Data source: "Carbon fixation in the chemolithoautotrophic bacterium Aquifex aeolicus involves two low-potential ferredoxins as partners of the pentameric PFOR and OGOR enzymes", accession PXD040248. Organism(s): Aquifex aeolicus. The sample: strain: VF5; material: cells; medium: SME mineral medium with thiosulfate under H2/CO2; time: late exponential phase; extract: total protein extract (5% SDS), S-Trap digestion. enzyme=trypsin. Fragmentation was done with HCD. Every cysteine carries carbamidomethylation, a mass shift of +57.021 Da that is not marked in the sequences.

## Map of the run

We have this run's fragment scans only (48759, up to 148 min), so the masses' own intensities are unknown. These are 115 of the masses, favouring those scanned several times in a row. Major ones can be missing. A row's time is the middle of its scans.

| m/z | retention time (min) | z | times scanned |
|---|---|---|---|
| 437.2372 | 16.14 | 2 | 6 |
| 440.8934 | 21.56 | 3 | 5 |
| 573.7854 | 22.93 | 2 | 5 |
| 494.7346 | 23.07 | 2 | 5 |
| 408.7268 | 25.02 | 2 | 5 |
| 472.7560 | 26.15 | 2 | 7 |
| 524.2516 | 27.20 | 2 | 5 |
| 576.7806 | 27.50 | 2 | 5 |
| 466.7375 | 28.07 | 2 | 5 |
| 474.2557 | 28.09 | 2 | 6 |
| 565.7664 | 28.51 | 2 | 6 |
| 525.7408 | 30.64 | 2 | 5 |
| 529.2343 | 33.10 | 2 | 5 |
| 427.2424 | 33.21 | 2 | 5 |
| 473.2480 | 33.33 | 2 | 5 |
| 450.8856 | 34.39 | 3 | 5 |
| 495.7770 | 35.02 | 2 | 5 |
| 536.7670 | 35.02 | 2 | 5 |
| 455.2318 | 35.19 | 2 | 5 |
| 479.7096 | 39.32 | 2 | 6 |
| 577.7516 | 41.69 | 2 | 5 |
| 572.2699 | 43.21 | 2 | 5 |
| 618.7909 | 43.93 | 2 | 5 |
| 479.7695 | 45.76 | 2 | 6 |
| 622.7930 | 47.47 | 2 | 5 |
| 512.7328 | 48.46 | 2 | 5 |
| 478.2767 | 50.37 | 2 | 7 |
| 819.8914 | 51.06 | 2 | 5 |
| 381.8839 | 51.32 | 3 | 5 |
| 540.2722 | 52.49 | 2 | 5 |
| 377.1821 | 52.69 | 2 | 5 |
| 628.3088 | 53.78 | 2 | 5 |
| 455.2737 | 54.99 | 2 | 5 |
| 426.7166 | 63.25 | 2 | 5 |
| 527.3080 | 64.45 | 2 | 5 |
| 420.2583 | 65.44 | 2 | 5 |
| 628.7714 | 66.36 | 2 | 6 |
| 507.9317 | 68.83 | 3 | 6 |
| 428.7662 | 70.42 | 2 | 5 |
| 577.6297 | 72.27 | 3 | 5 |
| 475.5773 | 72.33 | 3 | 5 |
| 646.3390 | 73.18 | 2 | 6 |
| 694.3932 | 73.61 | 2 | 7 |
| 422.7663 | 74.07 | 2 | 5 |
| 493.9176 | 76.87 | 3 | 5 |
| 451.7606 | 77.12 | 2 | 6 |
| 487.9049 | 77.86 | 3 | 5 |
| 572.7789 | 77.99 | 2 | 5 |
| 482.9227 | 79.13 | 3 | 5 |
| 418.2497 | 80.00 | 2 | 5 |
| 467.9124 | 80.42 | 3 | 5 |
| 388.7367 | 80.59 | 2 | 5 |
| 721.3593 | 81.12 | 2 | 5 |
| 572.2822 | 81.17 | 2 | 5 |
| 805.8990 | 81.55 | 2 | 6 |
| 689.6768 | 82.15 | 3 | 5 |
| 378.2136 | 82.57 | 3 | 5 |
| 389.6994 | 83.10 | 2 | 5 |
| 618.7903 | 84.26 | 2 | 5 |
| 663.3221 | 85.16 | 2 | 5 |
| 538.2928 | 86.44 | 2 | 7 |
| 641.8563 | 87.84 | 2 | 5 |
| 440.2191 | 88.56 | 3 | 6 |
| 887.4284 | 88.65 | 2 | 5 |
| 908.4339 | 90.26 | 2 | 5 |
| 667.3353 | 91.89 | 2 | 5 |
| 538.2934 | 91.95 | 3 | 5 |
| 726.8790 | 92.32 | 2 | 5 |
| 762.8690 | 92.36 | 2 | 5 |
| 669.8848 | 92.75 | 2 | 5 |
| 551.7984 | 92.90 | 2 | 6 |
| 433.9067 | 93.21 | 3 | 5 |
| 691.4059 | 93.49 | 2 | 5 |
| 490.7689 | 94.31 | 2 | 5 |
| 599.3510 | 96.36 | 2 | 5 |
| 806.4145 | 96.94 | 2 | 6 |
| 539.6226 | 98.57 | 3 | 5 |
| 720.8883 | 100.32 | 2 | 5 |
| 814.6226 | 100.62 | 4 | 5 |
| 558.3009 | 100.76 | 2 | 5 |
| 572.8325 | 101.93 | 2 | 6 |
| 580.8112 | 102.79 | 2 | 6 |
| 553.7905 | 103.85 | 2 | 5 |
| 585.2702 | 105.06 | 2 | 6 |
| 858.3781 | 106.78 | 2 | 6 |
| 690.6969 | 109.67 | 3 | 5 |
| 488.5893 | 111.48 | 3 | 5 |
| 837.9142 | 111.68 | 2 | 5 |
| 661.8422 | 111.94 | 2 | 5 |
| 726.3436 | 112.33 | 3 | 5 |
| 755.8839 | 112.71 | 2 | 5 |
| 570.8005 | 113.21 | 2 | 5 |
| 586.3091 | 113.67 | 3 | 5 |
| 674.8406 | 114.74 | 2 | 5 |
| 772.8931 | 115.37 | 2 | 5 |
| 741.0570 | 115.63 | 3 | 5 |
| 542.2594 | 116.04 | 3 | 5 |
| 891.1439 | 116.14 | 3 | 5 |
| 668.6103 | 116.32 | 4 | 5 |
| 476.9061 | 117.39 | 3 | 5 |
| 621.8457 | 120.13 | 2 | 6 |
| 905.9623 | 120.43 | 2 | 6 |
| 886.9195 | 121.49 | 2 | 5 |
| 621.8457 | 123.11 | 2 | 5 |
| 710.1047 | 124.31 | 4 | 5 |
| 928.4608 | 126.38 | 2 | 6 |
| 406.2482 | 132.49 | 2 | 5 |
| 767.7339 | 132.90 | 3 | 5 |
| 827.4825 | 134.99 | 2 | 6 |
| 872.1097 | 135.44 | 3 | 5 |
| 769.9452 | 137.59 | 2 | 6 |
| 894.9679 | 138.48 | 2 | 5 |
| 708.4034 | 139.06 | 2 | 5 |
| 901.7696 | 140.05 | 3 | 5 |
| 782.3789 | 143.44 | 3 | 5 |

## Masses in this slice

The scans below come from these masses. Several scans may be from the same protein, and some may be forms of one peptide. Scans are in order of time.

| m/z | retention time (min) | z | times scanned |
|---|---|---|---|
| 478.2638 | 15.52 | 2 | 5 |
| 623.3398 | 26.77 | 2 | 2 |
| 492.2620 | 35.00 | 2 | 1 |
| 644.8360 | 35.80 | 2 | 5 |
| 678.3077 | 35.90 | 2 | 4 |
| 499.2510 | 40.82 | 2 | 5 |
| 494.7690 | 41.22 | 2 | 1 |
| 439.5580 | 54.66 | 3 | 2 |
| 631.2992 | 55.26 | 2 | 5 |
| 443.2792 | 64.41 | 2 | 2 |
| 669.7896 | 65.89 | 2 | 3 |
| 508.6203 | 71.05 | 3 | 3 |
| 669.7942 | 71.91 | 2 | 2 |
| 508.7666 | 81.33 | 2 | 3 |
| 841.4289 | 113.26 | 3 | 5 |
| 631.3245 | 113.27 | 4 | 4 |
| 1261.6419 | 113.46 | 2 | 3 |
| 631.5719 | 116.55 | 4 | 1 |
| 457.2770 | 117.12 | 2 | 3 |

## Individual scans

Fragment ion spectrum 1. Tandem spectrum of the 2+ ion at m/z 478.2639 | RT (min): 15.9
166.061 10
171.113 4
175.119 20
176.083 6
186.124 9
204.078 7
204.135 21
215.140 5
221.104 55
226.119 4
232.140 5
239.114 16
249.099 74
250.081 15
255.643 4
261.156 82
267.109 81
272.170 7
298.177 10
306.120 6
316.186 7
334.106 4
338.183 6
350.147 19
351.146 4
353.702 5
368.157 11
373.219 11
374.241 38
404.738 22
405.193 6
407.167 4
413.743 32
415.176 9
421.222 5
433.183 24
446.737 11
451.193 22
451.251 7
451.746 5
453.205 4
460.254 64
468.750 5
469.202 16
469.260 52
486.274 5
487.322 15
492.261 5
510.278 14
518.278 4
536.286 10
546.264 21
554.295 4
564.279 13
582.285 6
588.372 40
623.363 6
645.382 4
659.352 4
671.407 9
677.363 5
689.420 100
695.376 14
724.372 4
ID: EHTTIIGGK (0.99)
Peak assignments:
166.061 10 ?
171.113 4 internal-IG
175.119 20 ?
176.083 6 ?
186.124 9 y2-H2O
204.078 7 ?
204.135 21 y2
215.140 5 internal-TI
221.104 55 ?
226.119 4 ?
232.140 5 ?
239.114 16 a2
249.099 74 b2-H2O
250.081 15 ?
255.643 4 ?
261.156 82 y3
267.109 81 b2
272.170 7 ?
298.177 10 internal-TTI-H2O
306.120 6 ?
316.186 7 internal-TTI
334.106 4 ?
338.183 6 ?
350.147 19 b3-H2O
351.146 4 ?
353.702 5 ?
368.157 11 b3
373.219 11 ?
374.241 38 y4
404.738 22 y8-H2O++
405.193 6 ?
407.167 4 ?
413.743 32 y8++
415.176 9 ?
421.222 5 ?
433.183 24 ?
446.737 11 ?
451.193 22 b4-H2O
451.251 7 ?
451.746 5 ?
453.205 4 ?
460.254 64 ?
468.750 5 ?
469.202 16 b4
469.260 52 p-H2O++
486.274 5 ?
487.322 15 y5
492.261 5 ?
510.278 14 ?
518.278 4 ?
536.286 10 ?
546.264 21 ?
554.295 4 a5
564.279 13 b5-H2O
582.285 6 b5
588.372 40 y6
623.363 6 ?
645.382 4 ?
659.352 4 ?
671.407 9 y7-H2O
677.363 5 b6-H2O
689.420 100 y7
695.376 14 b6
724.372 4 ?

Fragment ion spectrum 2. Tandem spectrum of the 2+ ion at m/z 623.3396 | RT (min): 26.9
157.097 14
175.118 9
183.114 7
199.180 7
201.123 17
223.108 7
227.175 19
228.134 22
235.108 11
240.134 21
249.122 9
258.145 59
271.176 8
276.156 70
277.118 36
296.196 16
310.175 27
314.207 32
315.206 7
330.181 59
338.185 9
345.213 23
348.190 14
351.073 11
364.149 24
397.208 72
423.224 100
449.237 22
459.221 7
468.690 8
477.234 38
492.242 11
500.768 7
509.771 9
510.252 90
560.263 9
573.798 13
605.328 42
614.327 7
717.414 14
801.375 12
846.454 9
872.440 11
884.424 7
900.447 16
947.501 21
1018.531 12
ID: VGAATEAELKEK (0.99)
Peak assignments:
157.097 14 b2
175.118 9 ?
183.114 7 ?
199.180 7 ?
201.123 17 ?
223.108 7 ?
227.175 19 ?
228.134 22 b3
235.108 11 ?
240.134 21 ?
249.122 9 ?
258.145 59 y2-H2O
271.176 8 ?
276.156 70 y2
277.118 36 ?
296.196 16 ?
310.175 27 ?
314.207 32 ?
315.206 7 ?
330.181 59 ?
338.185 9 ?
345.213 23 ?
348.190 14 ?
351.073 11 ?
364.149 24 ?
397.208 72 ?
423.224 100 ?
449.237 22 ?
459.221 7 ?
468.690 8 ?
477.234 38 ?
492.242 11 ?
500.768 7 y9-H2O++
509.771 9 y9++
510.252 90 ?
560.263 9 ?
573.798 13 y11++
605.328 42 ?
614.327 7 p-H2O++
717.414 14 y6
801.375 12 ?
846.454 9 y7
872.440 11 ?
884.424 7 ?
900.447 16 ?
947.501 21 y8
1018.531 12 y9

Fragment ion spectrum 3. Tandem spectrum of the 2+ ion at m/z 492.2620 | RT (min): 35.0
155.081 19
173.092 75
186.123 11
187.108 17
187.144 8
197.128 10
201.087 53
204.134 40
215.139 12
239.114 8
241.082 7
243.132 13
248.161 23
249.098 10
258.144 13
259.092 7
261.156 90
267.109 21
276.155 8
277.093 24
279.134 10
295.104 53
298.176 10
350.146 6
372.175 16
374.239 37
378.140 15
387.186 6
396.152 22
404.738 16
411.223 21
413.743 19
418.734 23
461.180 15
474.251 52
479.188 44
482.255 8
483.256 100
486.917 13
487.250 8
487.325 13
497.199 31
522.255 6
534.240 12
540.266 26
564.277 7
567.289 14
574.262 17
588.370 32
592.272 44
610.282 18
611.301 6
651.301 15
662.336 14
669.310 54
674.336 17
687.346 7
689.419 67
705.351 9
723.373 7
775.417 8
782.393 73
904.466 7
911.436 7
Relative to scan 1, the neutral mass is about 28.00 Da heavier. The peaks in common include scan 1's y2, y3, y4, y5, y6, y7 and y8++. Shifted by that mass: that scan's b2 to 295.104, b3 to 396.152, b4 to 497.199, b5 to 610.282, b6 to 723.373.
ID: [Formyl]-EHTTIIGGK (0.90)
Peak assignments:
155.081 19 ?
173.092 75 ?
186.123 11 y2-H2O
187.108 17 y2-NH3
187.144 8 internal-TI-CO
197.128 10 internal-TI-H2O
201.087 53 ?
204.134 40 y2
215.139 12 internal-TI
239.114 8 internal-HT
241.082 7 ?
243.132 13 ?
248.161 23 ?
249.098 10 ?
258.144 13 ?
259.092 7 ?
261.156 90 y3
267.109 21 a2
276.155 8 ?
277.093 24 b2-H2O
279.134 10 ?
295.104 53 b2
298.176 10 ?
350.146 6 ?
372.175 16 ?
374.239 37 y4
378.140 15 b3-H2O
387.186 6 ?
396.152 22 b3
404.738 16 y8-H2O++
411.223 21 ?
413.743 19 y8++
418.734 23 ?
461.180 15 ?
474.251 52 ?
479.188 44 b4-H2O
482.255 8 ?
483.256 100 p-H2O++
486.917 13 ?
487.250 8 ?
487.325 13 y5
497.199 31 b4
522.255 6 ?
534.240 12 ?
540.266 26 ?
564.277 7 ?
567.289 14 ?
574.262 17 ?
588.370 32 y6
592.272 44 b5-H2O
610.282 18 b5
611.301 6 ?
651.301 15 ?
662.336 14 ?
669.310 54 ?
674.336 17 ?
687.346 7 ?
689.419 67 y7
705.351 9 b6-H2O
723.373 7 b6
775.417 8 ?
782.393 73 ?
904.466 7 ?
911.436 7 ?

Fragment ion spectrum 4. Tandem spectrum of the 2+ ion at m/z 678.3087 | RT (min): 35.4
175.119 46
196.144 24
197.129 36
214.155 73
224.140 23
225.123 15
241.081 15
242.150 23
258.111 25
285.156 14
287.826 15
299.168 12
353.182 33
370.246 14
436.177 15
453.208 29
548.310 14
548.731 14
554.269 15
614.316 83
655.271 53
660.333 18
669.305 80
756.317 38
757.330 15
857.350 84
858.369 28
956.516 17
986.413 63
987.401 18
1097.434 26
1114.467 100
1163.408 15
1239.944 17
ID: QIQETTSDYDR (0.99)
Peak assignments:
175.119 46 y1
196.144 24 ?
197.129 36 ?
214.155 73 a2
224.140 23 b2-H2O
225.123 15 b2-NH3
241.081 15 ?
242.150 23 b2
258.111 25 internal-QE
285.156 14 ?
287.826 15 ?
299.168 12 ?
353.182 33 b3-NH3
370.246 14 ?
436.177 15 y3-NH3
453.208 29 y3
548.310 14 ?
548.731 14 y9-H2O++
554.269 15 ?
614.316 83 ?
655.271 53 y5
660.333 18 ?
669.305 80 p-H2O++
756.317 38 y6
757.330 15 ?
857.350 84 ?
858.369 28 ?
956.516 17 ?
986.413 63 y8
987.401 18 ?
1097.434 26 y9-NH3
1114.467 100 y9
1163.408 15 ?
1239.944 17 ?

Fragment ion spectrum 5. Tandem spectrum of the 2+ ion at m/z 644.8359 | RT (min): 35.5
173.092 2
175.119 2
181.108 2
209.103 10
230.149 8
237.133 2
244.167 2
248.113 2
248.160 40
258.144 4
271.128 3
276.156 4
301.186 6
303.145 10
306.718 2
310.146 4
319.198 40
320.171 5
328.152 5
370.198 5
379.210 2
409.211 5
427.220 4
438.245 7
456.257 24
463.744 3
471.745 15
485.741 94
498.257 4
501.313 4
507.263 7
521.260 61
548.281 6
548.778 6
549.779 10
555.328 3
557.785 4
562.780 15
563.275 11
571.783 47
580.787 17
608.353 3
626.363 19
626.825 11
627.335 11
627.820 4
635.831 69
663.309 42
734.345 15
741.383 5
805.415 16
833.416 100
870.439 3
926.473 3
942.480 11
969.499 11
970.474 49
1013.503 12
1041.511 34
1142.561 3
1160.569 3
ID: YRVEDAVHATK (0.99)
Peak assignments:
173.092 2 internal-AT
175.119 2 ?
181.108 2 internal-HA-CO
209.103 10 internal-HA
230.149 8 y2-H2O
237.133 2 internal-VH
244.167 2 ?
248.113 2 ?
248.160 40 y2
258.144 4 ?
271.128 3 ?
276.156 4 ?
301.186 6 y3-H2O
303.145 10 b2-NH3
306.718 2 ?
310.146 4 ?
319.198 40 y3
320.171 5 b2
328.152 5 ?
370.198 5 ?
379.210 2 internal-AVHA
409.211 5 ?
427.220 4 ?
438.245 7 y4-H2O
456.257 24 y4
463.744 3 ?
471.745 15 ?
485.741 94 b8++
498.257 4 ?
501.313 4 ?
507.263 7 ?
521.260 61 b9++
548.281 6 b4
548.778 6 ?
549.779 10 ?
555.328 3 y5
557.785 4 ?
562.780 15 b10-H2O++
563.275 11 b10-NH3++
571.783 47 b10++
580.787 17 ?
608.353 3 y6-H2O
626.363 19 y6
626.825 11 ?
627.335 11 ?
627.820 4 ?
635.831 69 p-H2O++
663.309 42 b5
734.345 15 b6
741.383 5 y7
805.415 16 a7
833.416 100 b7
870.439 3 y8
926.473 3 ?
942.480 11 a8
969.499 11 y9
970.474 49 b8
1013.503 12 ?
1041.511 34 b9
1142.561 3 b10
1160.569 3 ?

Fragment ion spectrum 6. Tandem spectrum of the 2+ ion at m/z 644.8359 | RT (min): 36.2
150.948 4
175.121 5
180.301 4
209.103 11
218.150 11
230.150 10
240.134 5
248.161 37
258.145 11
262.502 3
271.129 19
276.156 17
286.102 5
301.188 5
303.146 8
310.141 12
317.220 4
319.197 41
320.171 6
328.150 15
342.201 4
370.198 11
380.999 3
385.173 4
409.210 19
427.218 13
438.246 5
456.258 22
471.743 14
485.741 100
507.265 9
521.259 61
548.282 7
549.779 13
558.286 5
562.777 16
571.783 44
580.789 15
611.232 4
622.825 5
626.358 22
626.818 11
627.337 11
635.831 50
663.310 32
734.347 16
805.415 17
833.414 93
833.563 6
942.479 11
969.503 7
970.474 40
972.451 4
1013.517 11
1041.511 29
The same precursor as scan 5. Recurring here: scan 5's b9, b9++, b10++, y2, y3, y4, y6 and y9.
ID: YRVEDAVHATK (0.99)
Peak assignments:
150.948 4 ?
175.121 5 ?
180.301 4 ?
209.103 11 internal-HA
218.150 11 ?
230.150 10 y2-H2O
240.134 5 ?
248.161 37 y2
258.145 11 ?
262.502 3 ?
271.129 19 ?
276.156 17 ?
286.102 5 ?
301.188 5 y3-H2O
303.146 8 b2-NH3
310.141 12 ?
317.220 4 ?
319.197 41 y3
320.171 6 b2
328.150 15 ?
342.201 4 ?
370.198 11 ?
380.999 3 ?
385.173 4 ?
409.210 19 ?
427.218 13 ?
438.246 5 y4-H2O
456.258 22 y4
471.743 14 ?
485.741 100 b8++
507.265 9 ?
521.259 61 b9++
548.282 7 b4
549.779 13 ?
558.286 5 ?
562.777 16 b10-H2O++
571.783 44 b10++
580.789 15 ?
611.232 4 ?
622.825 5 ?
626.358 22 y6
626.818 11 ?
627.337 11 ?
635.831 50 p-H2O++
663.310 32 b5
734.347 16 b6
805.415 17 a7
833.414 93 b7
833.563 6 ?
942.479 11 a8
969.503 7 y9
970.474 40 b8
972.451 4 ?
1013.517 11 a9
1041.511 29 b9

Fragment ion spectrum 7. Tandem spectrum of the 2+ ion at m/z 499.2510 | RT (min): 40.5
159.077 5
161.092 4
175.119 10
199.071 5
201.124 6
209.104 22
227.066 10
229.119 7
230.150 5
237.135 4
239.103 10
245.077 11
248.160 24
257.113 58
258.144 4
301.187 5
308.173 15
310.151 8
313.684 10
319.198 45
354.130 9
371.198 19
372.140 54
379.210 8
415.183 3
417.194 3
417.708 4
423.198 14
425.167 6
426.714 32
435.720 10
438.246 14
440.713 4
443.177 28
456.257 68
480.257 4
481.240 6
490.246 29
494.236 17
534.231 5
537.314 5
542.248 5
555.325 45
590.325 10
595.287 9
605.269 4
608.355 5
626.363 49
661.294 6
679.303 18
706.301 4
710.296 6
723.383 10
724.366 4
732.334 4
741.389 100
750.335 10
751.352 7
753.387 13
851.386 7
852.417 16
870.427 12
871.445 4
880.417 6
Relative to scan 5, this peptide measures about 291.17 Da lighter. The peaks in common include that scan's y2, y3, y4, y5, y6, y7 and y8. Shifted by that mass: scan 5's b4 to 257.113 (b2 here), b5 to 372.140 (b3 here), b6 to 443.177 (b4 here), b7 to 542.248 (b5 here), b8 to 679.303 (b6 here).
ID: [Formyl]-VEDAVHATK (0.90)
Peak assignments:
159.077 5 ?
161.092 4 ?
175.119 10 ?
199.071 5 ?
201.124 6 ?
209.104 22 internal-HA
227.066 10 internal-ED-H2O
229.119 7 a2
230.150 5 y2-H2O
237.135 4 internal-VH
239.103 10 b2-H2O
245.077 11 internal-ED
248.160 24 y2
257.113 58 b2
258.144 4 ?
301.187 5 y3-H2O
308.173 15 internal-AVH
310.151 8 internal-HAT
313.684 10 y6++
319.198 45 y3
354.130 9 b3-H2O
371.198 19 y7++
372.140 54 b3
379.210 8 internal-AVHA
415.183 3 a4
417.194 3 b8-H2O++
417.708 4 ?
423.198 14 internal-DAVH
425.167 6 b4-H2O
426.714 32 y8-H2O++
435.720 10 y8++
438.246 14 y4-H2O
440.713 4 ?
443.177 28 b4
456.257 68 y4
480.257 4 ?
481.240 6 ?
490.246 29 p-H2O++
494.236 17 ?
534.231 5 ?
537.314 5 y5-H2O
542.248 5 b5
555.325 45 y5
590.325 10 ?
595.287 9 ?
605.269 4 ?
608.355 5 y6-H2O
626.363 49 y6
661.294 6 b6-H2O
679.303 18 b6
706.301 4 ?
710.296 6 ?
723.383 10 y7-H2O
724.366 4 y7-NH3
732.334 4 b7-H2O
741.389 100 y7
750.335 10 b7
751.352 7 ?
753.387 13 ?
851.386 7 b8
852.417 16 y8-H2O
870.427 12 y8
871.445 4 ?
880.417 6 ?

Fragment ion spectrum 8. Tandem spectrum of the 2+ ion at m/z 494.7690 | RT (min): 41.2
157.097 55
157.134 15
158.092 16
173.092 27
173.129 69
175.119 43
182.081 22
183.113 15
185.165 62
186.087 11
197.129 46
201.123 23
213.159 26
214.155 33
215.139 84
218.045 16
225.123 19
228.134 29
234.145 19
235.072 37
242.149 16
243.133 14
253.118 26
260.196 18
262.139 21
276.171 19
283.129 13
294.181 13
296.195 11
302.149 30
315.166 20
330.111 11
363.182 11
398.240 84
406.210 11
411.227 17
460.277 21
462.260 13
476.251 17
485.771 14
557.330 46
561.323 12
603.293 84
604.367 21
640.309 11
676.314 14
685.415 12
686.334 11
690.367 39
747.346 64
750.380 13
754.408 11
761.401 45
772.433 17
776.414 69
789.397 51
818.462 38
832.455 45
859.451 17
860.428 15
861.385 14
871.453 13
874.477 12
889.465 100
Compared with scan 2, the neutral mass is about 257.14 Da lighter. Recurring here: that scan's b2 and b3. Moved by the same mass: scan 2's y6 to 460.277 (y4 here), y8 to 690.367 (y6 here), y9 to 761.401 (y7 here).
ID: VGAATEAELK (0.99)
Peak assignments:
157.097 55 b2
157.134 15 ?
158.092 16 ?
173.092 27 ?
173.129 69 ?
175.119 43 ?
182.081 22 ?
183.113 15 ?
185.165 62 ?
186.087 11 ?
197.129 46 ?
201.123 23 ?
213.159 26 ?
214.155 33 ?
215.139 84 ?
218.045 16 ?
225.123 19 ?
228.134 29 b3
234.145 19 ?
235.072 37 ?
242.149 16 ?
243.133 14 ?
253.118 26 ?
260.196 18 y2
262.139 21 ?
276.171 19 ?
283.129 13 ?
294.181 13 ?
296.195 11 ?
302.149 30 ?
315.166 20 ?
330.111 11 ?
363.182 11 ?
398.240 84 ?
406.210 11 ?
411.227 17 ?
460.277 21 y4
462.260 13 ?
476.251 17 ?
485.771 14 ?
557.330 46 ?
561.323 12 ?
603.293 84 ?
604.367 21 ?
640.309 11 ?
676.314 14 ?
685.415 12 ?
686.334 11 ?
690.367 39 y6
747.346 64 ?
750.380 13 ?
754.408 11 ?
761.401 45 y7
772.433 17 ?
776.414 69 ?
789.397 51 ?
818.462 38 ?
832.455 45 ?
859.451 17 ?
860.428 15 ?
861.385 14 ?
871.453 13 y9-H2O
874.477 12 ?
889.465 100 y9

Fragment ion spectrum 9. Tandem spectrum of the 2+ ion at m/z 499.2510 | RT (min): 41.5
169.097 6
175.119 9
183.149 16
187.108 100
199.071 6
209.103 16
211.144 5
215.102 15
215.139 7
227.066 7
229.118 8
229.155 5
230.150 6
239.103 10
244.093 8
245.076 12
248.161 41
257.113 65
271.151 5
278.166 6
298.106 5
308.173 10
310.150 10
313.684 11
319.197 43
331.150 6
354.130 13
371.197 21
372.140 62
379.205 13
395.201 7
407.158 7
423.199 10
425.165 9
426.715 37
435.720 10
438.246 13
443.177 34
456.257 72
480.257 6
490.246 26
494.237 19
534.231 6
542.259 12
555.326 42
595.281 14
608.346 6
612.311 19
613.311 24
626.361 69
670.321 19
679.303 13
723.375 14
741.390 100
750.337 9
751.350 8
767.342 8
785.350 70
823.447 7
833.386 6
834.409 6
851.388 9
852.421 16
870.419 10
The same precursor as scan 7. The peaks in common include that scan's y3, y4, y5, y6, y6++, y7, y7++ and y8++.
ID: [Formyl]-VEDAVHATK (0.80) / something unlisted (0.20)
Peak assignments:
169.097 6 ?
175.119 9 ?
183.149 16 ?
187.108 100 ?
199.071 6 ?
209.103 16 internal-HA
211.144 5 ?
215.102 15 ?
215.139 7 ?
227.066 7 internal-ED-H2O
229.118 8 a2
229.155 5 ?
230.150 6 y2-H2O
239.103 10 b2-H2O
244.093 8 ?
245.076 12 internal-ED
248.161 41 y2
257.113 65 b2
271.151 5 ?
278.166 6 y5++
298.106 5 ?
308.173 10 internal-AVH
310.150 10 internal-HAT
313.684 11 y6++
319.197 43 y3
331.150 6 b6-H2O++
354.130 13 b3-H2O
371.197 21 y7++
372.140 62 b3
379.205 13 ?
395.201 7 ?
407.158 7 ?
423.199 10 internal-DAVH
425.165 9 b4-H2O
426.715 37 y8-H2O++
435.720 10 y8++
438.246 13 y4-H2O
443.177 34 b4
456.257 72 y4
480.257 6 ?
490.246 26 p-H2O++
494.237 19 ?
534.231 6 ?
542.259 12 ?
555.326 42 y5
595.281 14 ?
608.346 6 y6-H2O
612.311 19 ?
613.311 24 ?
626.361 69 y6
670.321 19 ?
679.303 13 b6
723.375 14 y7-H2O
741.390 100 y7
750.337 9 b7
751.350 8 ?
767.342 8 ?
785.350 70 ?
823.447 7 ?
833.386 6 b8-H2O
834.409 6 ?
851.388 9 b8
852.421 16 y8-H2O
870.419 10 ?

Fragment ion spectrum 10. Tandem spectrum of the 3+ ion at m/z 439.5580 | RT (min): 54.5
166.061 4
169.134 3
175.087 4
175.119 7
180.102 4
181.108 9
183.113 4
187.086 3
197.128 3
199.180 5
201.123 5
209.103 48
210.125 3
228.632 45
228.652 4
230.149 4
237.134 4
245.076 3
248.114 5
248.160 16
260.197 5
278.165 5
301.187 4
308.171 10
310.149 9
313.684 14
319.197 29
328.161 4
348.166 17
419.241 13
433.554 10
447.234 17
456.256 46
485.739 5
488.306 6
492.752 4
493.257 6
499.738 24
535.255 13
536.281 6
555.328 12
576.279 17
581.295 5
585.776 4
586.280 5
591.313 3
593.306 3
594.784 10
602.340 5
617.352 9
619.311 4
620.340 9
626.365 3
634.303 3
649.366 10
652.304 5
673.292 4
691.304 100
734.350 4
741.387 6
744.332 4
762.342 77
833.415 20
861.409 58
Relative to scan 5, the neutral mass is about 27.99 Da heavier. The peaks in common include that scan's y2, y3, y4, y5, y6 and y7. Moved by the same mass: that scan's b2 to 348.166, b4 to 576.279, b5 to 691.304, b6 to 762.342, b7 to 861.409.
ID: [Formyl]-YRVEDAVHATK (0.85) / something unlisted (0.15)
Peak assignments:
166.061 4 ?
169.134 3 ?
175.087 4 ?
175.119 7 ?
180.102 4 ?
181.108 9 internal-HA-CO
183.113 4 ?
187.086 3 ?
197.128 3 ?
199.180 5 ?
201.123 5 ?
209.103 48 internal-HA
210.125 3 ?
228.632 45 y4++
228.652 4 ?
230.149 4 y2-H2O
237.134 4 internal-VH
245.076 3 internal-ED
248.114 5 ?
248.160 16 y2
260.197 5 ?
278.165 5 y5++
301.187 4 y3-H2O
308.171 10 internal-AVH
310.149 9 internal-HAT
313.684 14 y6++
319.197 29 y3
328.161 4 ?
348.166 17 b2
419.241 13 a3
433.554 10 p-H2O+++
447.234 17 b3
456.256 46 y4
485.739 5 ?
488.306 6 ?
492.752 4 ?
493.257 6 ?
499.738 24 b8++
535.255 13 b9++
536.281 6 ?
555.328 12 y5
576.279 17 b4
581.295 5 ?
585.776 4 b10++
586.280 5 b10++ 13C
591.313 3 ?
593.306 3 ?
594.784 10 ?
602.340 5 ?
617.352 9 ?
619.311 4 ?
620.340 9 ?
626.365 3 y6
634.303 3 ?
649.366 10 ?
652.304 5 ?
673.292 4 b5-H2O
691.304 100 b5
734.350 4 a6
741.387 6 y7
744.332 4 b6-H2O
762.342 77 b6
833.415 20 a7
861.409 58 b7

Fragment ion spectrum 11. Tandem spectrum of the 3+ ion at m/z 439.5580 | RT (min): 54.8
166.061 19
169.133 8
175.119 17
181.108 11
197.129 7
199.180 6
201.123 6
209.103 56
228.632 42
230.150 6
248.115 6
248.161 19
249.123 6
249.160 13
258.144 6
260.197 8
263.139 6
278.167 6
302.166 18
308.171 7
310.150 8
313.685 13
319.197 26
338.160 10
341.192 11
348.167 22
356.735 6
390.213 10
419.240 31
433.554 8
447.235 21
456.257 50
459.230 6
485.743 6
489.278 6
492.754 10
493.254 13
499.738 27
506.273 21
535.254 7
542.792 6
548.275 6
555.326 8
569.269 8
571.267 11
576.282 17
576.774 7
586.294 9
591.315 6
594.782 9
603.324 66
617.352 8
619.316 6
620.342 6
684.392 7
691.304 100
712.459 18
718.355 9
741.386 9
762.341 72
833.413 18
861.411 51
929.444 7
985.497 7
Same precursor as scan 10 and at about the same time. Recurring here: that scan's y2, y3, y4, y4++, y5, y5++, y6++ and y7.
ID: [Formyl]-YRVEDAVHATK (0.70) / something unlisted (0.30)
Peak assignments:
166.061 19 ?
169.133 8 ?
175.119 17 ?
181.108 11 internal-HA-CO
197.129 7 ?
199.180 6 ?
201.123 6 ?
209.103 56 internal-HA
228.632 42 y4++
230.150 6 y2-H2O
248.115 6 ?
248.161 19 y2
249.123 6 ?
249.160 13 ?
258.144 6 ?
260.197 8 ?
263.139 6 ?
278.167 6 y5++
302.166 18 ?
308.171 7 internal-AVH
310.150 8 internal-HAT
313.685 13 y6++
319.197 26 y3
338.160 10 ?
341.192 11 ?
348.167 22 b2
356.735 6 ?
390.213 10 ?
419.240 31 a3
433.554 8 p-H2O+++
447.235 21 b3
456.257 50 y4
459.230 6 ?
485.743 6 ?
489.278 6 ?
492.754 10 ?
493.254 13 ?
499.738 27 b8++
506.273 21 ?
535.254 7 b9++
542.792 6 ?
548.275 6 ?
555.326 8 y5
569.269 8 ?
571.267 11 ?
576.282 17 b4
576.774 7 b10-H2O++
586.294 9 ?
591.315 6 ?
594.782 9 ?
603.324 66 ?
617.352 8 ?
619.316 6 ?
620.342 6 ?
684.392 7 ?
691.304 100 b5
712.459 18 ?
718.355 9 ?
741.386 9 y7
762.341 72 b6
833.413 18 a7
861.411 51 b7
929.444 7 ?
985.497 7 ?

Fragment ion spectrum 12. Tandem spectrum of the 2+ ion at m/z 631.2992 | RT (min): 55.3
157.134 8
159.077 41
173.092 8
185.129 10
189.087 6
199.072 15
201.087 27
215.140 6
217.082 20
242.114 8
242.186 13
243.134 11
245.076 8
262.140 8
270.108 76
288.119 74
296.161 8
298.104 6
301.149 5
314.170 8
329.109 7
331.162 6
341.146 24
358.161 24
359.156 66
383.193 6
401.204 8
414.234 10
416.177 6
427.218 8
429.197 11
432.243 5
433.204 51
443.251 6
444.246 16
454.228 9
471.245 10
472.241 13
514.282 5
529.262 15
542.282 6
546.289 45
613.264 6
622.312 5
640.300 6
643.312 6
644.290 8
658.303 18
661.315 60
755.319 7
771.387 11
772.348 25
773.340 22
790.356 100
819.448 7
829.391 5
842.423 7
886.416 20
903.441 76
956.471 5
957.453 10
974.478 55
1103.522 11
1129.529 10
ID: ASEALEDLKGDN (0.99)
Peak assignments:
157.134 8 internal-AL-CO
159.077 41 b2
173.092 8 internal-EA-CO
185.129 10 internal-AL
189.087 6 internal-SE-CO
199.072 15 internal-SE-H2O
201.087 27 internal-EA
215.140 6 internal-LE-CO
217.082 20 internal-SE
242.114 8 ?
242.186 13 internal-LK
243.134 11 internal-LE
245.076 8 internal-ED
262.140 8 ?
270.108 76 b3-H2O
288.119 74 b3
296.161 8 internal-EAL-H2O
298.104 6 ?
301.149 5 internal-KGD
314.170 8 internal-EAL
329.109 7 ?
331.162 6 y6++
341.146 24 b4-H2O
358.161 24 internal-LED
359.156 66 b4
383.193 6 ?
401.204 8 internal-SEAL
414.234 10 internal-DLKG
416.177 6 y4-NH3
427.218 8 ?
429.197 11 internal-ALED
432.243 5 ?
433.204 51 y4
443.251 6 ?
444.246 16 a5
454.228 9 b5-H2O
471.245 10 internal-LEDL
472.241 13 b5
514.282 5 ?
529.262 15 y5-NH3
542.282 6 ?
546.289 45 y5
613.264 6 ?
622.312 5 ?
640.300 6 ?
643.312 6 ?
644.290 8 y6-NH3
658.303 18 ?
661.315 60 y6
755.319 7 ?
771.387 11 ?
772.348 25 y7-H2O
773.340 22 ?
790.356 100 y7
819.448 7 ?
829.391 5 b8
842.423 7 ?
886.416 20 y8-NH3
903.441 76 y8
956.471 5 y9-H2O
957.453 10 y9-NH3
974.478 55 y9
1103.522 11 y10
1129.529 10 b11

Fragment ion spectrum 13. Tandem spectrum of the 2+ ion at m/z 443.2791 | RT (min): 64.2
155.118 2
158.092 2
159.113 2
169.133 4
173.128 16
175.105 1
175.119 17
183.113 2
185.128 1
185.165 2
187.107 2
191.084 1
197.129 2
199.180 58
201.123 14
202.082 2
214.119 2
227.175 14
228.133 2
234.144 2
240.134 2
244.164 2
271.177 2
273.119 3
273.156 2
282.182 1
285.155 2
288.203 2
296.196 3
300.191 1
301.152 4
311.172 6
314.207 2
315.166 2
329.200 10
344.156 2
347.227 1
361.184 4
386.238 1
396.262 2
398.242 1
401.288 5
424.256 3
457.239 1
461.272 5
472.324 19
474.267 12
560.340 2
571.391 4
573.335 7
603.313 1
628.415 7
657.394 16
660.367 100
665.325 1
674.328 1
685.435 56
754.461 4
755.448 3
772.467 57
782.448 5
ID: LSGGVAIIR (0.99)
Peak assignments:
155.118 2 ?
158.092 2 y1-NH3
159.113 2 ?
169.133 4 ?
173.128 16 a2
175.105 1 ?
175.119 17 y1
183.113 2 b2-H2O
185.128 1 internal-AI
185.165 2 ?
187.107 2 ?
191.084 1 ?
197.129 2 ?
199.180 58 ?
201.123 14 b2
202.082 2 internal-SGG
214.119 2 internal-GGV
227.175 14 ?
228.133 2 internal-GVA
234.144 2 ?
240.134 2 b3-H2O
244.164 2 ?
271.177 2 y2-NH3
273.119 3 ?
273.156 2 ?
282.182 1 ?
285.155 2 internal-GGVA
288.203 2 y2
296.196 3 ?
300.191 1 ?
301.152 4 internal-SGGV
311.172 6 ?
314.207 2 ?
315.166 2 b4
329.200 10 ?
344.156 2 ?
347.227 1 ?
361.184 4 ?
386.238 1 ?
396.262 2 ?
398.242 1 ?
401.288 5 y3
424.256 3 ?
457.239 1 ?
461.272 5 ?
472.324 19 y4
474.267 12 ?
560.340 2 ?
571.391 4 y5
573.335 7 ?
603.313 1 ?
628.415 7 y6
657.394 16 ?
660.367 100 ?
665.325 1 ?
674.328 1 ?
685.435 56 y7
754.461 4 y8-H2O
755.448 3 y8-NH3
772.467 57 y8
782.448 5 ?
Probable second peptide in the scan: IISVIADR, charge 2, m/z 443.77; its peaks: b2 (227.175) | b3 (314.207) | y3 (361.184) | y4 (474.267) | y5 (573.335) | y6 (660.367)

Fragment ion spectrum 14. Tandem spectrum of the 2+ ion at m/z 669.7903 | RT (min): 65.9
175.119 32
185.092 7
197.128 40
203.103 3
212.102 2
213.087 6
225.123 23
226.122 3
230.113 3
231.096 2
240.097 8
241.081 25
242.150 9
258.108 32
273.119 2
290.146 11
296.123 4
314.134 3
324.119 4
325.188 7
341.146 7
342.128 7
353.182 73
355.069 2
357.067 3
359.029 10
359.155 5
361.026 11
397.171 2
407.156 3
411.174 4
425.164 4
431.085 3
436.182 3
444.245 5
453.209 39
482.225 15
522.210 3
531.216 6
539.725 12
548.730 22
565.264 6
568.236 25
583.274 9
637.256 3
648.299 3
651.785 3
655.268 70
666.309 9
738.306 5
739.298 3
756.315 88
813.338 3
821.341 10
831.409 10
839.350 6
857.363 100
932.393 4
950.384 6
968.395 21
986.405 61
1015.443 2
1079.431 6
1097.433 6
Compared with scan 4, the neutral mass is about 17.04 Da lighter. Shared peaks include that scan's y1, y3, y5, y6 and y8.
ID: [Gln->pyro-Glu]-QIQETTSDYDR (0.90)
Peak assignments:
175.119 32 y1
185.092 7 internal-TT-H2O
197.128 40 a2
203.103 3 internal-TT
212.102 2 ?
213.087 6 internal-ET-H2O
225.123 23 b2
226.122 3 ?
230.113 3 internal-QE-CO
231.096 2 internal-ET
240.097 8 internal-QE-H2O
241.081 25 ?
242.150 9 internal-IQ
258.108 32 internal-QE
273.119 2 y2-NH3
290.146 11 y2
296.123 4 ?
314.134 3 ?
324.119 4 ?
325.188 7 a3
341.146 7 internal-QET-H2O
342.128 7 ?
353.182 73 b3
355.069 2 ?
357.067 3 ?
359.029 10 ?
359.155 5 internal-QET
361.026 11 ?
397.171 2 ?
407.156 3 ?
411.174 4 ?
425.164 4 ?
431.085 3 ?
436.182 3 y3-NH3
444.245 5 ?
453.209 39 y3
482.225 15 b4
522.210 3 ?
531.216 6 ?
539.725 12 ?
548.730 22 y9-H2O++
565.264 6 b5-H2O
568.236 25 y4
583.274 9 b5
637.256 3 y5-H2O
648.299 3 ?
651.785 3 ?
655.268 70 y5
666.309 9 b6-H2O
738.306 5 y6-H2O
739.298 3 ?
756.315 88 y6
813.338 3 ?
821.341 10 ?
831.409 10 ?
839.350 6 y7-H2O
857.363 100 y7
932.393 4 ?
950.384 6 ?
968.395 21 y8-H2O
986.405 61 y8
1015.443 2 ?
1079.431 6 ?
1097.433 6 y9-NH3

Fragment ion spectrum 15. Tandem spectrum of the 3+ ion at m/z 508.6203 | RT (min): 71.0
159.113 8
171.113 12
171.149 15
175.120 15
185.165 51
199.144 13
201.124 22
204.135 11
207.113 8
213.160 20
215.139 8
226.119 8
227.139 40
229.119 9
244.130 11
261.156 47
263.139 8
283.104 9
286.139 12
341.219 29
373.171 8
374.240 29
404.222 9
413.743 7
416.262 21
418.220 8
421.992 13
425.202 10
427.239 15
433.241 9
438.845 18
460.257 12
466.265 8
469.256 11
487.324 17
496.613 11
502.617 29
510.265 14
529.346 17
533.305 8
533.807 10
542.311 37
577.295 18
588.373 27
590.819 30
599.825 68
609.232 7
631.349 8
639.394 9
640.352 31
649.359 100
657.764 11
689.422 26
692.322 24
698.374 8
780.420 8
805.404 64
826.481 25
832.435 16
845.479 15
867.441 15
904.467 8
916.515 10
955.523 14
Compared with scan 3, the neutral mass is about 540.33 Da heavier. The peaks in common include that scan's y2, y3, y4, y5, y6, y7 and y8++.
ID: [Formyl]-VVVDKEHTTIIGGK (0.80) / something unlisted (0.20)
Peak assignments:
159.113 8 ?
171.113 12 internal-IG
171.149 15 ?
175.120 15 ?
185.165 51 ?
199.144 13 a2
201.124 22 ?
204.135 11 y2
207.113 8 ?
213.160 20 ?
215.139 8 internal-TI
226.119 8 ?
227.139 40 b2
229.119 9 ?
244.130 11 y3-NH3
261.156 47 y3
263.139 8 ?
283.104 9 ?
286.139 12 ?
341.219 29 internal-IIGG
373.171 8 internal-DKE
374.240 29 y4
404.222 9 ?
413.743 7 y8++
416.262 21 ?
418.220 8 b7++
421.992 13 ?
425.202 10 ?
427.239 15 ?
433.241 9 y12+++
438.845 18 ?
460.257 12 ?
466.265 8 y13+++
469.256 11 y9-H2O++
487.324 17 y5
496.613 11 ?
502.617 29 p-H2O+++
510.265 14 b9-H2O++
529.346 17 ?
533.305 8 y10-H2O++
533.807 10 y10-H2O++ 13C
542.311 37 y10++
577.295 18 ?
588.373 27 y6
590.819 30 y11-H2O++
599.825 68 y11++
609.232 7 ?
631.349 8 ?
639.394 9 ?
640.352 31 y12-H2O++
649.359 100 y12++
657.764 11 ?
689.422 26 y7
692.322 24 ?
698.374 8 b6
780.420 8 ?
805.404 64 ?
826.481 25 y8
832.435 16 ?
845.479 15 ?
867.441 15 ?
904.467 8 ?
916.515 10 ?
955.523 14 y9

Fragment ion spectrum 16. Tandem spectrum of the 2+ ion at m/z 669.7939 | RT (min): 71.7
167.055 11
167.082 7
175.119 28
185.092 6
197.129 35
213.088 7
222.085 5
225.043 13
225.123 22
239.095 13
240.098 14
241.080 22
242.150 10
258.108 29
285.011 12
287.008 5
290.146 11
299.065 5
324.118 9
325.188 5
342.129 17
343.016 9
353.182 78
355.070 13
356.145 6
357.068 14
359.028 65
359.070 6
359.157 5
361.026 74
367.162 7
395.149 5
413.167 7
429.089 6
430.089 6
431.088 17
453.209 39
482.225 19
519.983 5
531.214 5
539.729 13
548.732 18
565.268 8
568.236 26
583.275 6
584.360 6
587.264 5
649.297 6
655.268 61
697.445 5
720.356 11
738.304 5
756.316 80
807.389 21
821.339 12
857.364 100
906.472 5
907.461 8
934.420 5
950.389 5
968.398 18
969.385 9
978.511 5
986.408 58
The same precursor as scan 14, but 6 min later. The peaks in common include that scan's y1, y2, y3, y4, y5, y6, y7 and y8.
ID: [Gln->pyro-Glu]-QIQETTSDYDR (0.99)
Peak assignments:
167.055 11 ?
167.082 7 ?
175.119 28 y1
185.092 6 ?
197.129 35 a2
213.088 7 ?
222.085 5 ?
225.043 13 ?
225.123 22 b2
239.095 13 ?
240.098 14 internal-QE-H2O
241.080 22 ?
242.150 10 internal-IQ
258.108 29 internal-QE
285.011 12 ?
287.008 5 ?
290.146 11 y2
299.065 5 ?
324.118 9 ?
325.188 5 a3
342.129 17 ?
343.016 9 ?
353.182 78 b3
355.070 13 ?
356.145 6 ?
357.068 14 ?
359.028 65 ?
359.070 6 ?
359.157 5 internal-QET
361.026 74 ?
367.162 7 ?
395.149 5 ?
413.167 7 ?
429.089 6 ?
430.089 6 ?
431.088 17 ?
453.209 39 y3
482.225 19 b4
519.983 5 ?
531.214 5 ?
539.729 13 ?
548.732 18 y9-H2O++
565.268 8 b5-H2O
568.236 26 y4
583.275 6 b5
584.360 6 ?
587.264 5 ?
649.297 6 ?
655.268 61 y5
697.445 5 ?
720.356 11 ?
738.304 5 y6-H2O
756.316 80 y6
807.389 21 ?
821.339 12 ?
857.364 100 y7
906.472 5 ?
907.461 8 ?
934.420 5 ?
950.389 5 ?
968.398 18 y8-H2O
969.385 9 y8-NH3
978.511 5 ?
986.408 58 y8

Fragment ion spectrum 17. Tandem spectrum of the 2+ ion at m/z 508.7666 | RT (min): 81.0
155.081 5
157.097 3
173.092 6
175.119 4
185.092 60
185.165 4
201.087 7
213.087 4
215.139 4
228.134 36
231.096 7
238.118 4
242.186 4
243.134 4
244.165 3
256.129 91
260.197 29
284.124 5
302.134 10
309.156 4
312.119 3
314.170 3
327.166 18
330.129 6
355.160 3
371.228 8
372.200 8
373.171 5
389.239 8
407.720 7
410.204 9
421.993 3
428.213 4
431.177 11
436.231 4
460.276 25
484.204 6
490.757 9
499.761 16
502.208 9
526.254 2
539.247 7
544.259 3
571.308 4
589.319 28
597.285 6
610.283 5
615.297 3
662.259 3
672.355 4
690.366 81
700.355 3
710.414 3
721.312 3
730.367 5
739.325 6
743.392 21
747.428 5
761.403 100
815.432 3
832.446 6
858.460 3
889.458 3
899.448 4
Compared with scan 8, this peptide measures about 28.00 Da heavier. Shared peaks include scan 8's y2, y4, y6, y7 and y9. Moved by the same mass: that scan's b2 to 185.092, b3 to 256.129.
ID: [Formyl]-VGAATEAELK (0.90)
Peak assignments:
155.081 5 internal-AT-H2O
157.097 3 a2
173.092 6 internal-AT
175.119 4 ?
185.092 60 b2
185.165 4 ?
201.087 7 internal-EA
213.087 4 internal-TE-H2O
215.139 4 internal-EL-CO
228.134 36 a3
231.096 7 internal-TE
238.118 4 b3-H2O
242.186 4 y2-H2O
243.134 4 internal-EL
244.165 3 ?
256.129 91 b3
260.197 29 y2
284.124 5 internal-ATE-H2O
302.134 10 internal-ATE
309.156 4 b4-H2O
312.119 3 internal-EAE-H2O
314.170 3 internal-AEL
327.166 18 b4
330.129 6 internal-EAE
355.160 3 ?
371.228 8 y3-H2O
372.200 8 y7-H2O++
373.171 5 internal-AATE
389.239 8 y3
407.720 7 y8-H2O++
410.204 9 b5-H2O
421.993 3 ?
428.213 4 b5
431.177 11 internal-TEAE
436.231 4 y9-H2O++
460.276 25 y4
484.204 6 ?
490.757 9 ?
499.761 16 p-H2O++
502.208 9 ?
526.254 2 ?
539.247 7 b6-H2O
544.259 3 ?
571.308 4 y5-H2O
589.319 28 y5
597.285 6 ?
610.283 5 b7-H2O
615.297 3 ?
662.259 3 ?
672.355 4 y6-H2O
690.366 81 y6
700.355 3 ?
710.414 3 ?
721.312 3 ?
730.367 5 ?
739.325 6 b8-H2O
743.392 21 y7-H2O
747.428 5 ?
761.403 100 y7
815.432 3 ?
832.446 6 y8
858.460 3 ?
889.458 3 y9
899.448 4 ?

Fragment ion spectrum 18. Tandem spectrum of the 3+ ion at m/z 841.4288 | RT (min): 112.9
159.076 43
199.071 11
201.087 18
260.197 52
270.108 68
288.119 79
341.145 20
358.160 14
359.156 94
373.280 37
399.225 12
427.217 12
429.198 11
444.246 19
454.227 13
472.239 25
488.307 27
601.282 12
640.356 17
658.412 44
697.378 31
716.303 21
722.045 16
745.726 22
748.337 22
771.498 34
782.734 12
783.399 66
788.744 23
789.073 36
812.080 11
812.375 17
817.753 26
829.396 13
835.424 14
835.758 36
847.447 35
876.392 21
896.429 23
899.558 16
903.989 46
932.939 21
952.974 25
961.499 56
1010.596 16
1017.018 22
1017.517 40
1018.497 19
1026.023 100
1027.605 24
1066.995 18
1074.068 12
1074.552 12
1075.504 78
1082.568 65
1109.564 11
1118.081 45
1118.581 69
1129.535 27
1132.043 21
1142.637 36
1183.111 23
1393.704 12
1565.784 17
Relative to scan 12, this peptide measures about 1260.68 Da heavier. Shared peaks include that scan's b2, b3, b4, b5, b8 and b11. Shifted by that mass, divided by the ion's charge: scan 12's y6++ to 961.499 (y17++ here).
ID: ASEALEDLKGDNHDQQLGIDIIK (0.99)
Peak assignments:
159.076 43 b2
199.071 11 ?
201.087 18 internal-EA
260.197 52 y2
270.108 68 b3-H2O
288.119 79 b3
341.145 20 b4-H2O
358.160 14 internal-LED
359.156 94 b4
373.280 37 y3
399.225 12 internal-LGID
427.217 12 ?
429.198 11 internal-ALED
444.246 19 a5
454.227 13 b5-H2O
472.239 25 b5
488.307 27 y4
601.282 12 b6
640.356 17 y11++
658.412 44 y6
697.378 31 y12++
716.303 21 b7
722.045 16 ?
745.726 22 y20+++
748.337 22 b14++
771.498 34 y7
782.734 12 ?
783.399 66 y14++
788.744 23 y21+++
789.073 36 y21+++ 13C
812.080 11 ?
812.375 17 b15++
817.753 26 y22+++
829.396 13 b8
835.424 14 p-H2O+++
835.758 36 p-NH3+++
847.447 35 y15++
876.392 21 b16++
896.429 23 ?
899.558 16 y8
903.989 46 y16++
932.939 21 b17++
952.974 25 ?
961.499 56 y17++
1010.596 16 y9-NH3
1017.018 22 y18-H2O++
1017.517 40 y18-NH3++
1018.497 19 ?
1026.023 100 y18++
1027.605 24 y9
1066.995 18 b20-NH3++
1074.068 12 ?
1074.552 12 ?
1075.504 78 b20++
1082.568 65 y19++
1109.564 11 y20-NH3++
1118.081 45 y20++
1118.581 69 y20++ 13C
1129.535 27 b11
1132.043 21 b21++
1142.637 36 y10
1183.111 23 ?
1393.704 12 ?
1565.784 17 y14

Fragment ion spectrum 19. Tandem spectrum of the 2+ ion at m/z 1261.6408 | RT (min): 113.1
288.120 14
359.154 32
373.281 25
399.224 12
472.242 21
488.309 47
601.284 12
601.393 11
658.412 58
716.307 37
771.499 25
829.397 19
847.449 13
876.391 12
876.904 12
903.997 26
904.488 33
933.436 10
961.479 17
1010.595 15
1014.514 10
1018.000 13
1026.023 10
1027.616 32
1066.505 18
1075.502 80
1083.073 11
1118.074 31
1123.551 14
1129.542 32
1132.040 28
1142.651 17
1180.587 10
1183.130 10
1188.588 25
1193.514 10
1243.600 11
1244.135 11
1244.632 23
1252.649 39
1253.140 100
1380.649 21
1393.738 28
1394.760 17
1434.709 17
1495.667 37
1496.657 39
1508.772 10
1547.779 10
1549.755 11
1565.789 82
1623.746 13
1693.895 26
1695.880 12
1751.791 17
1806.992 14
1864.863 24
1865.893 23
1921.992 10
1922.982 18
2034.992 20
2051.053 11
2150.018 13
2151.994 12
The same neutral mass as scan 18, at another charge and at about the same time. Recurring here: scan 18's y7, y9, y10, y14, y15++, y16++, y18++ and y20++.
ID: ASEALEDLKGDNHDQQLGIDIIK (0.99)
Peak assignments:
288.120 14 b3
359.154 32 b4
373.281 25 y3
399.224 12 internal-LGID
472.242 21 b5
488.309 47 y4
601.284 12 b6
601.393 11 y5
658.412 58 y6
716.307 37 b7
771.499 25 y7
829.397 19 b8
847.449 13 y15++
876.391 12 b16++
876.904 12 ?
903.997 26 y16++
904.488 33 ?
933.436 10 ?
961.479 17 ?
1010.595 15 y9-NH3
1014.514 10 b10
1018.000 13 b19++
1026.023 10 y18++
1027.616 32 y9
1066.505 18 b20-H2O++
1075.502 80 b20++
1083.073 11 ?
1118.074 31 y20++
1123.551 14 b21-NH3++
1129.542 32 b11
1132.040 28 b21++
1142.651 17 y10
1180.587 10 ?
1183.130 10 ?
1188.588 25 b22++
1193.514 10 ?
1243.600 11 b12
1244.135 11 ?
1244.632 23 ?
1252.649 39 p-H2O++
1253.140 100 p-NH3++
1380.649 21 b13
1393.738 28 y12
1394.760 17 ?
1434.709 17 ?
1495.667 37 b14
1496.657 39 ?
1508.772 10 y13
1547.779 10 y14-H2O
1549.755 11 ?
1565.789 82 y14
1623.746 13 b15
1693.895 26 y15
1695.880 12 ?
1751.791 17 b16
1806.992 14 y16
1864.863 24 b17
1865.893 23 ?
1921.992 10 y17
1922.982 18 y17 13C
2034.992 20 b19
2051.053 11 y18
2150.018 13 b20
2151.994 12 ?

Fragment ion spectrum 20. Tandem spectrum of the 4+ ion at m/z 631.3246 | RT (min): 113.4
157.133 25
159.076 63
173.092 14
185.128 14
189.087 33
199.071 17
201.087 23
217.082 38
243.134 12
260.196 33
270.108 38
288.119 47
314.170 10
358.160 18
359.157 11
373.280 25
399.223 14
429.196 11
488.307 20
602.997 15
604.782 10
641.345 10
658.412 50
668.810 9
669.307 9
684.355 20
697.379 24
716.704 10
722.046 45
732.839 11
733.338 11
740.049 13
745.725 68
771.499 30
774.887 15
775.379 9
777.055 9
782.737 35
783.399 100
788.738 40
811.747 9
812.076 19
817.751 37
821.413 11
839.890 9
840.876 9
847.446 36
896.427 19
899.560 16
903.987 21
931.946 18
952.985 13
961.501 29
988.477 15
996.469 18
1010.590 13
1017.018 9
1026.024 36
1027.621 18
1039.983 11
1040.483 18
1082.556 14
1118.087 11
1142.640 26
The same neutral mass as scan 19, in a different charge state and at about the same time. Recurring here: scan 19's y6, y7, y9, y10, y15++, y16++, y18++ and y20++.
ID: ASEALEDLKGDNHDQQLGIDIIK (0.99)
Peak assignments:
157.133 25 internal-AL-CO
159.076 63 b2
173.092 14 internal-EA-CO
185.128 14 internal-AL
189.087 33 internal-SE-CO
199.071 17 internal-SE-H2O
201.087 23 internal-EA
217.082 38 internal-SE
243.134 12 internal-LE
260.196 33 y2
270.108 38 b3-H2O
288.119 47 b3
314.170 10 internal-EAL
358.160 18 internal-LED
359.157 11 b4
373.280 25 y3
399.223 14 internal-LGID
429.196 11 internal-ALED
488.307 20 y4
602.997 15 y16+++
604.782 10 ?
641.345 10 ?
658.412 50 y6
668.810 9 ?
669.307 9 ?
684.355 20 y18+++
697.379 24 y12++
716.704 10 ?
722.046 45 y19+++
732.839 11 ?
733.338 11 ?
740.049 13 ?
745.725 68 y20+++
771.499 30 y7
774.887 15 y14-NH3++
775.379 9 ?
777.055 9 ?
782.737 35 ?
783.399 100 y14++
788.738 40 y21+++
811.747 9 ?
812.076 19 ?
817.751 37 y22+++
821.413 11 ?
839.890 9 ?
840.876 9 ?
847.446 36 y15++
896.427 19 ?
899.560 16 y8
903.987 21 y16++
931.946 18 ?
952.985 13 y17-NH3++
961.501 29 y17++
988.477 15 ?
996.469 18 ?
1010.590 13 y9-NH3
1017.018 9 y18-H2O++
1026.024 36 y18++
1027.621 18 y9
1039.983 11 ?
1040.483 18 ?
1082.556 14 y19++
1118.087 11 y20++
1142.640 26 y10

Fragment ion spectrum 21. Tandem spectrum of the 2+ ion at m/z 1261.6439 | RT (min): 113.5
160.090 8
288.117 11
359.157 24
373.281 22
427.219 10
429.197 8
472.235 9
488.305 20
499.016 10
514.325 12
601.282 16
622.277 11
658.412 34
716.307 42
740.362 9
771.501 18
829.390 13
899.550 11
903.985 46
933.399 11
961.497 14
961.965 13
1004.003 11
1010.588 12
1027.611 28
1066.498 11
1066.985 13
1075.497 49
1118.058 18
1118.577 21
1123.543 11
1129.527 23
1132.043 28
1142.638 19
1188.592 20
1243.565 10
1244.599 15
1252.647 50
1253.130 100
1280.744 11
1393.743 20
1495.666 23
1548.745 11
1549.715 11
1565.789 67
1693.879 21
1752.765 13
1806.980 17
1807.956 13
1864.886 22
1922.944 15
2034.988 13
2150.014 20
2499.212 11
Same neutral mass as scan 20, in a different charge state and at about the same time. The peaks in common include that scan's y4, y6, y7, y8, y9, y10, y16++ and y17++.
ID: ASEALEDLKGDNHDQQLGIDIIK (0.99)
Peak assignments:
160.090 8 ?
288.117 11 b3
359.157 24 b4
373.281 22 y3
427.219 10 ?
429.197 8 internal-ALED
472.235 9 b5
488.305 20 y4
499.016 10 ?
514.325 12 ?
601.282 16 b6
622.277 11 ?
658.412 34 y6
716.307 42 b7
740.362 9 ?
771.501 18 y7
829.390 13 b8
899.550 11 y8
903.985 46 y16++
933.399 11 ?
961.497 14 y17++
961.965 13 ?
1004.003 11 ?
1010.588 12 y9-NH3
1027.611 28 y9
1066.498 11 b20-H2O++
1066.985 13 b20-NH3++
1075.497 49 b20++
1118.058 18 ?
1118.577 21 ?
1123.543 11 b21-NH3++
1129.527 23 b11
1132.043 28 b21++
1142.638 19 y10
1188.592 20 b22++
1243.565 10 b12
1244.599 15 ?
1252.647 50 p-H2O++
1253.130 100 p-NH3++
1280.744 11 ?
1393.743 20 y12
1495.666 23 b14
1548.745 11 y14-NH3
1549.715 11 ?
1565.789 67 y14
1693.879 21 y15
1752.765 13 ?
1806.980 17 y16
1807.956 13 ?
1864.886 22 b17
1922.944 15 ?
2034.988 13 b19
2150.014 20 b20
2499.212 11 ?

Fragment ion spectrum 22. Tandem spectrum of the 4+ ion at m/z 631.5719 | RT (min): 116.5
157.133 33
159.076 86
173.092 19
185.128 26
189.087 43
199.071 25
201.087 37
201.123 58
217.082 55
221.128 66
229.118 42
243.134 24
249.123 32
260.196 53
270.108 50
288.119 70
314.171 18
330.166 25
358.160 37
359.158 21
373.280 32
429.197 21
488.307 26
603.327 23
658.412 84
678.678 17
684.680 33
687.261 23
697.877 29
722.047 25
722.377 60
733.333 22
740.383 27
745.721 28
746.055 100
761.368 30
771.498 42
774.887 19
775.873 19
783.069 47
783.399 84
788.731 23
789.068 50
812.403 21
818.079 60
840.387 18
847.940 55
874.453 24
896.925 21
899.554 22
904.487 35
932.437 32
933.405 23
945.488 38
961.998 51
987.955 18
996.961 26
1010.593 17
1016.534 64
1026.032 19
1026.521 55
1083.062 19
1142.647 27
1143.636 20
Compared with scan 21, this peptide measures about 0.99 Da heavier. Shared peaks include scan 21's b3, b4, y3, y4, y6, y7, y8 and y10. Shifted by that mass, divided by the ion's charge: that scan's y16++ to 904.487, y17++ to 961.998.
ID: ASEALEDLKGDN[Deamidated]HDQQLGIDIIK (0.55) / something unlisted (0.45)
Peak assignments:
157.133 33 internal-AL-CO
159.076 86 b2
173.092 19 internal-EA-CO
185.128 26 internal-AL
189.087 43 internal-SE-CO
199.071 25 internal-SE-H2O
201.087 37 internal-EA
201.123 58 internal-DL-CO
217.082 55 internal-SE
221.128 66 ?
229.118 42 internal-DL
243.134 24 internal-LE
249.123 32 ?
260.196 53 y2
270.108 50 b3-H2O
288.119 70 b3
314.171 18 internal-EAL
330.166 25 ?
358.160 37 internal-LED
359.158 21 b4
373.280 32 y3
429.197 21 internal-ALED
488.307 26 y4
603.327 23 y16+++
658.412 84 y6
678.678 17 ?
684.680 33 y18+++
687.261 23 ?
697.877 29 y12++
722.047 25 ?
722.377 60 y19+++
733.333 22 ?
740.383 27 ?
745.721 28 ?
746.055 100 y20+++
761.368 30 ?
771.498 42 y7
774.887 19 y14-H2O++
775.873 19 ?
783.069 47 ?
783.399 84 ?
788.731 23 ?
789.068 50 y21+++
812.403 21 ?
818.079 60 y22+++
840.387 18 ?
847.940 55 y15++
874.453 24 ?
896.925 21 ?
899.554 22 y8
904.487 35 y16++
932.437 32 ?
933.405 23 ?
945.488 38 ?
961.998 51 y17++
987.955 18 ?
996.961 26 ?
1010.593 17 y9-NH3
1016.534 64 ?
1026.032 19 ?
1026.521 55 y18++
1083.062 19 y19++
1142.647 27 y10
1143.636 20 ?

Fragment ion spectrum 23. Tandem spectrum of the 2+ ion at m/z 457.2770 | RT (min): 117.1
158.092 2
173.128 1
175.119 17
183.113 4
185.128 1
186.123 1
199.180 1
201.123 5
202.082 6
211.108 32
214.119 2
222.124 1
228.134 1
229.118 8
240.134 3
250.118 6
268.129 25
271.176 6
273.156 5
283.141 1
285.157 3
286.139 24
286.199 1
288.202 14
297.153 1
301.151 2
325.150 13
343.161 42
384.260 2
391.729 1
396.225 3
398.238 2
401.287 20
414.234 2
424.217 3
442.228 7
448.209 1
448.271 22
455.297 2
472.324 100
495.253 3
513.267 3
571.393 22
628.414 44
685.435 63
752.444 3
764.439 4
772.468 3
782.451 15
Compared with scan 13, this peptide measures about 28.00 Da heavier. The peaks in common include that scan's y1, y2, y3, y4, y5, y6, y7 and y8. Shifted by that mass: scan 13's b2 to 229.118, b4 to 343.161.
ID: [Formyl]-LSGGVAIIR (0.90)
Peak assignments:
158.092 2 y1-NH3
173.128 1 ?
175.119 17 y1
183.113 4 ?
185.128 1 internal-AI
186.123 1 ?
199.180 1 ?
201.123 5 a2
202.082 6 internal-SGG
211.108 32 b2-H2O
214.119 2 internal-GGV
222.124 1 ?
228.134 1 internal-GVA
229.118 8 b2
240.134 3 ?
250.118 6 ?
268.129 25 b3-H2O
271.176 6 y2-NH3
273.156 5 ?
283.141 1 ?
285.157 3 internal-GGVA
286.139 24 b3
286.199 1 y5++
288.202 14 y2
297.153 1 ?
301.151 2 internal-SGGV
325.150 13 b4-H2O
343.161 42 b4
384.260 2 y3-NH3
391.729 1 ?
396.225 3 ?
398.238 2 ?
401.287 20 y3
414.234 2 a5
424.217 3 b5-H2O
442.228 7 b5
448.209 1 ?
448.271 22 p-H2O++
455.297 2 y4-NH3
472.324 100 y4
495.253 3 b6-H2O
513.267 3 b6
571.393 22 y5
628.414 44 y6
685.435 63 y7
752.444 3 ?
764.439 4 ?
772.468 3 y8
782.451 15 ?

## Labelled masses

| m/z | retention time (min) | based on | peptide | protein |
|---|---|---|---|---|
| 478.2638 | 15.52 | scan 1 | EHTTIIGGK | groEL |
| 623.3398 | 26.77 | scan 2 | VGAATEAELKEK | groEL |
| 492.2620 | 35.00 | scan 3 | [Formyl]-EHTTIIGGK | groEL |
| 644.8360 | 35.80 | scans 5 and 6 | YRVEDAVHATK | groEL |
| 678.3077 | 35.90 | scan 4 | QIQETTSDYDR | groEL |
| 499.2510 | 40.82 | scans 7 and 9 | [Formyl]-VEDAVHATK | groEL |
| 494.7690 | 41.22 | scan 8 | VGAATEAELK | groEL |
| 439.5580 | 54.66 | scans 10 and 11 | [Formyl]-YRVEDAVHATK | groEL |
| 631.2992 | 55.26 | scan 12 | ASEALEDLKGDN | groEL |
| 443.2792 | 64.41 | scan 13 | LSGGVAIIR | groEL |
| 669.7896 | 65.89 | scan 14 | [Gln->pyro-Glu]-QIQETTSDYDR | groEL |
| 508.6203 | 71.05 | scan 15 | [Formyl]-VVVDKEHTTIIGGK (uncertain) | groEL, if the peptide is right |
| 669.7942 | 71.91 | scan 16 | [Gln->pyro-Glu]-QIQETTSDYDR | groEL |
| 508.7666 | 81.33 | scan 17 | [Formyl]-VGAATEAELK | groEL |
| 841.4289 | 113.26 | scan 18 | ASEALEDLKGDNHDQQLGIDIIK | groEL |
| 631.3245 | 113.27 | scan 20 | ASEALEDLKGDNHDQQLGIDIIK | groEL |
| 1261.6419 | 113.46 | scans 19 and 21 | ASEALEDLKGDNHDQQLGIDIIK | groEL |
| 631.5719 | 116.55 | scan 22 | ASEALEDLKGDN[Deamidated]HDQQLGIDIIK (uncertain) | groEL, if the peptide is right |
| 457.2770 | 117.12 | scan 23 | [Formyl]-LSGGVAIIR | groEL |

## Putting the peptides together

- Scans 1, 2, 3, 4, 5, 6, 7, 8, 10, 12, 13, 14, 16, 17, 18, 19, 20, 21 and 23: 9 peptides of Chaperonin GroEL (groEL, O67943). These scans cover residues 328-336, 352-362, 372-392, 394-404 and 422-444 of its 545 residues. Scans 9, 11, 15 and 22 may belong here too.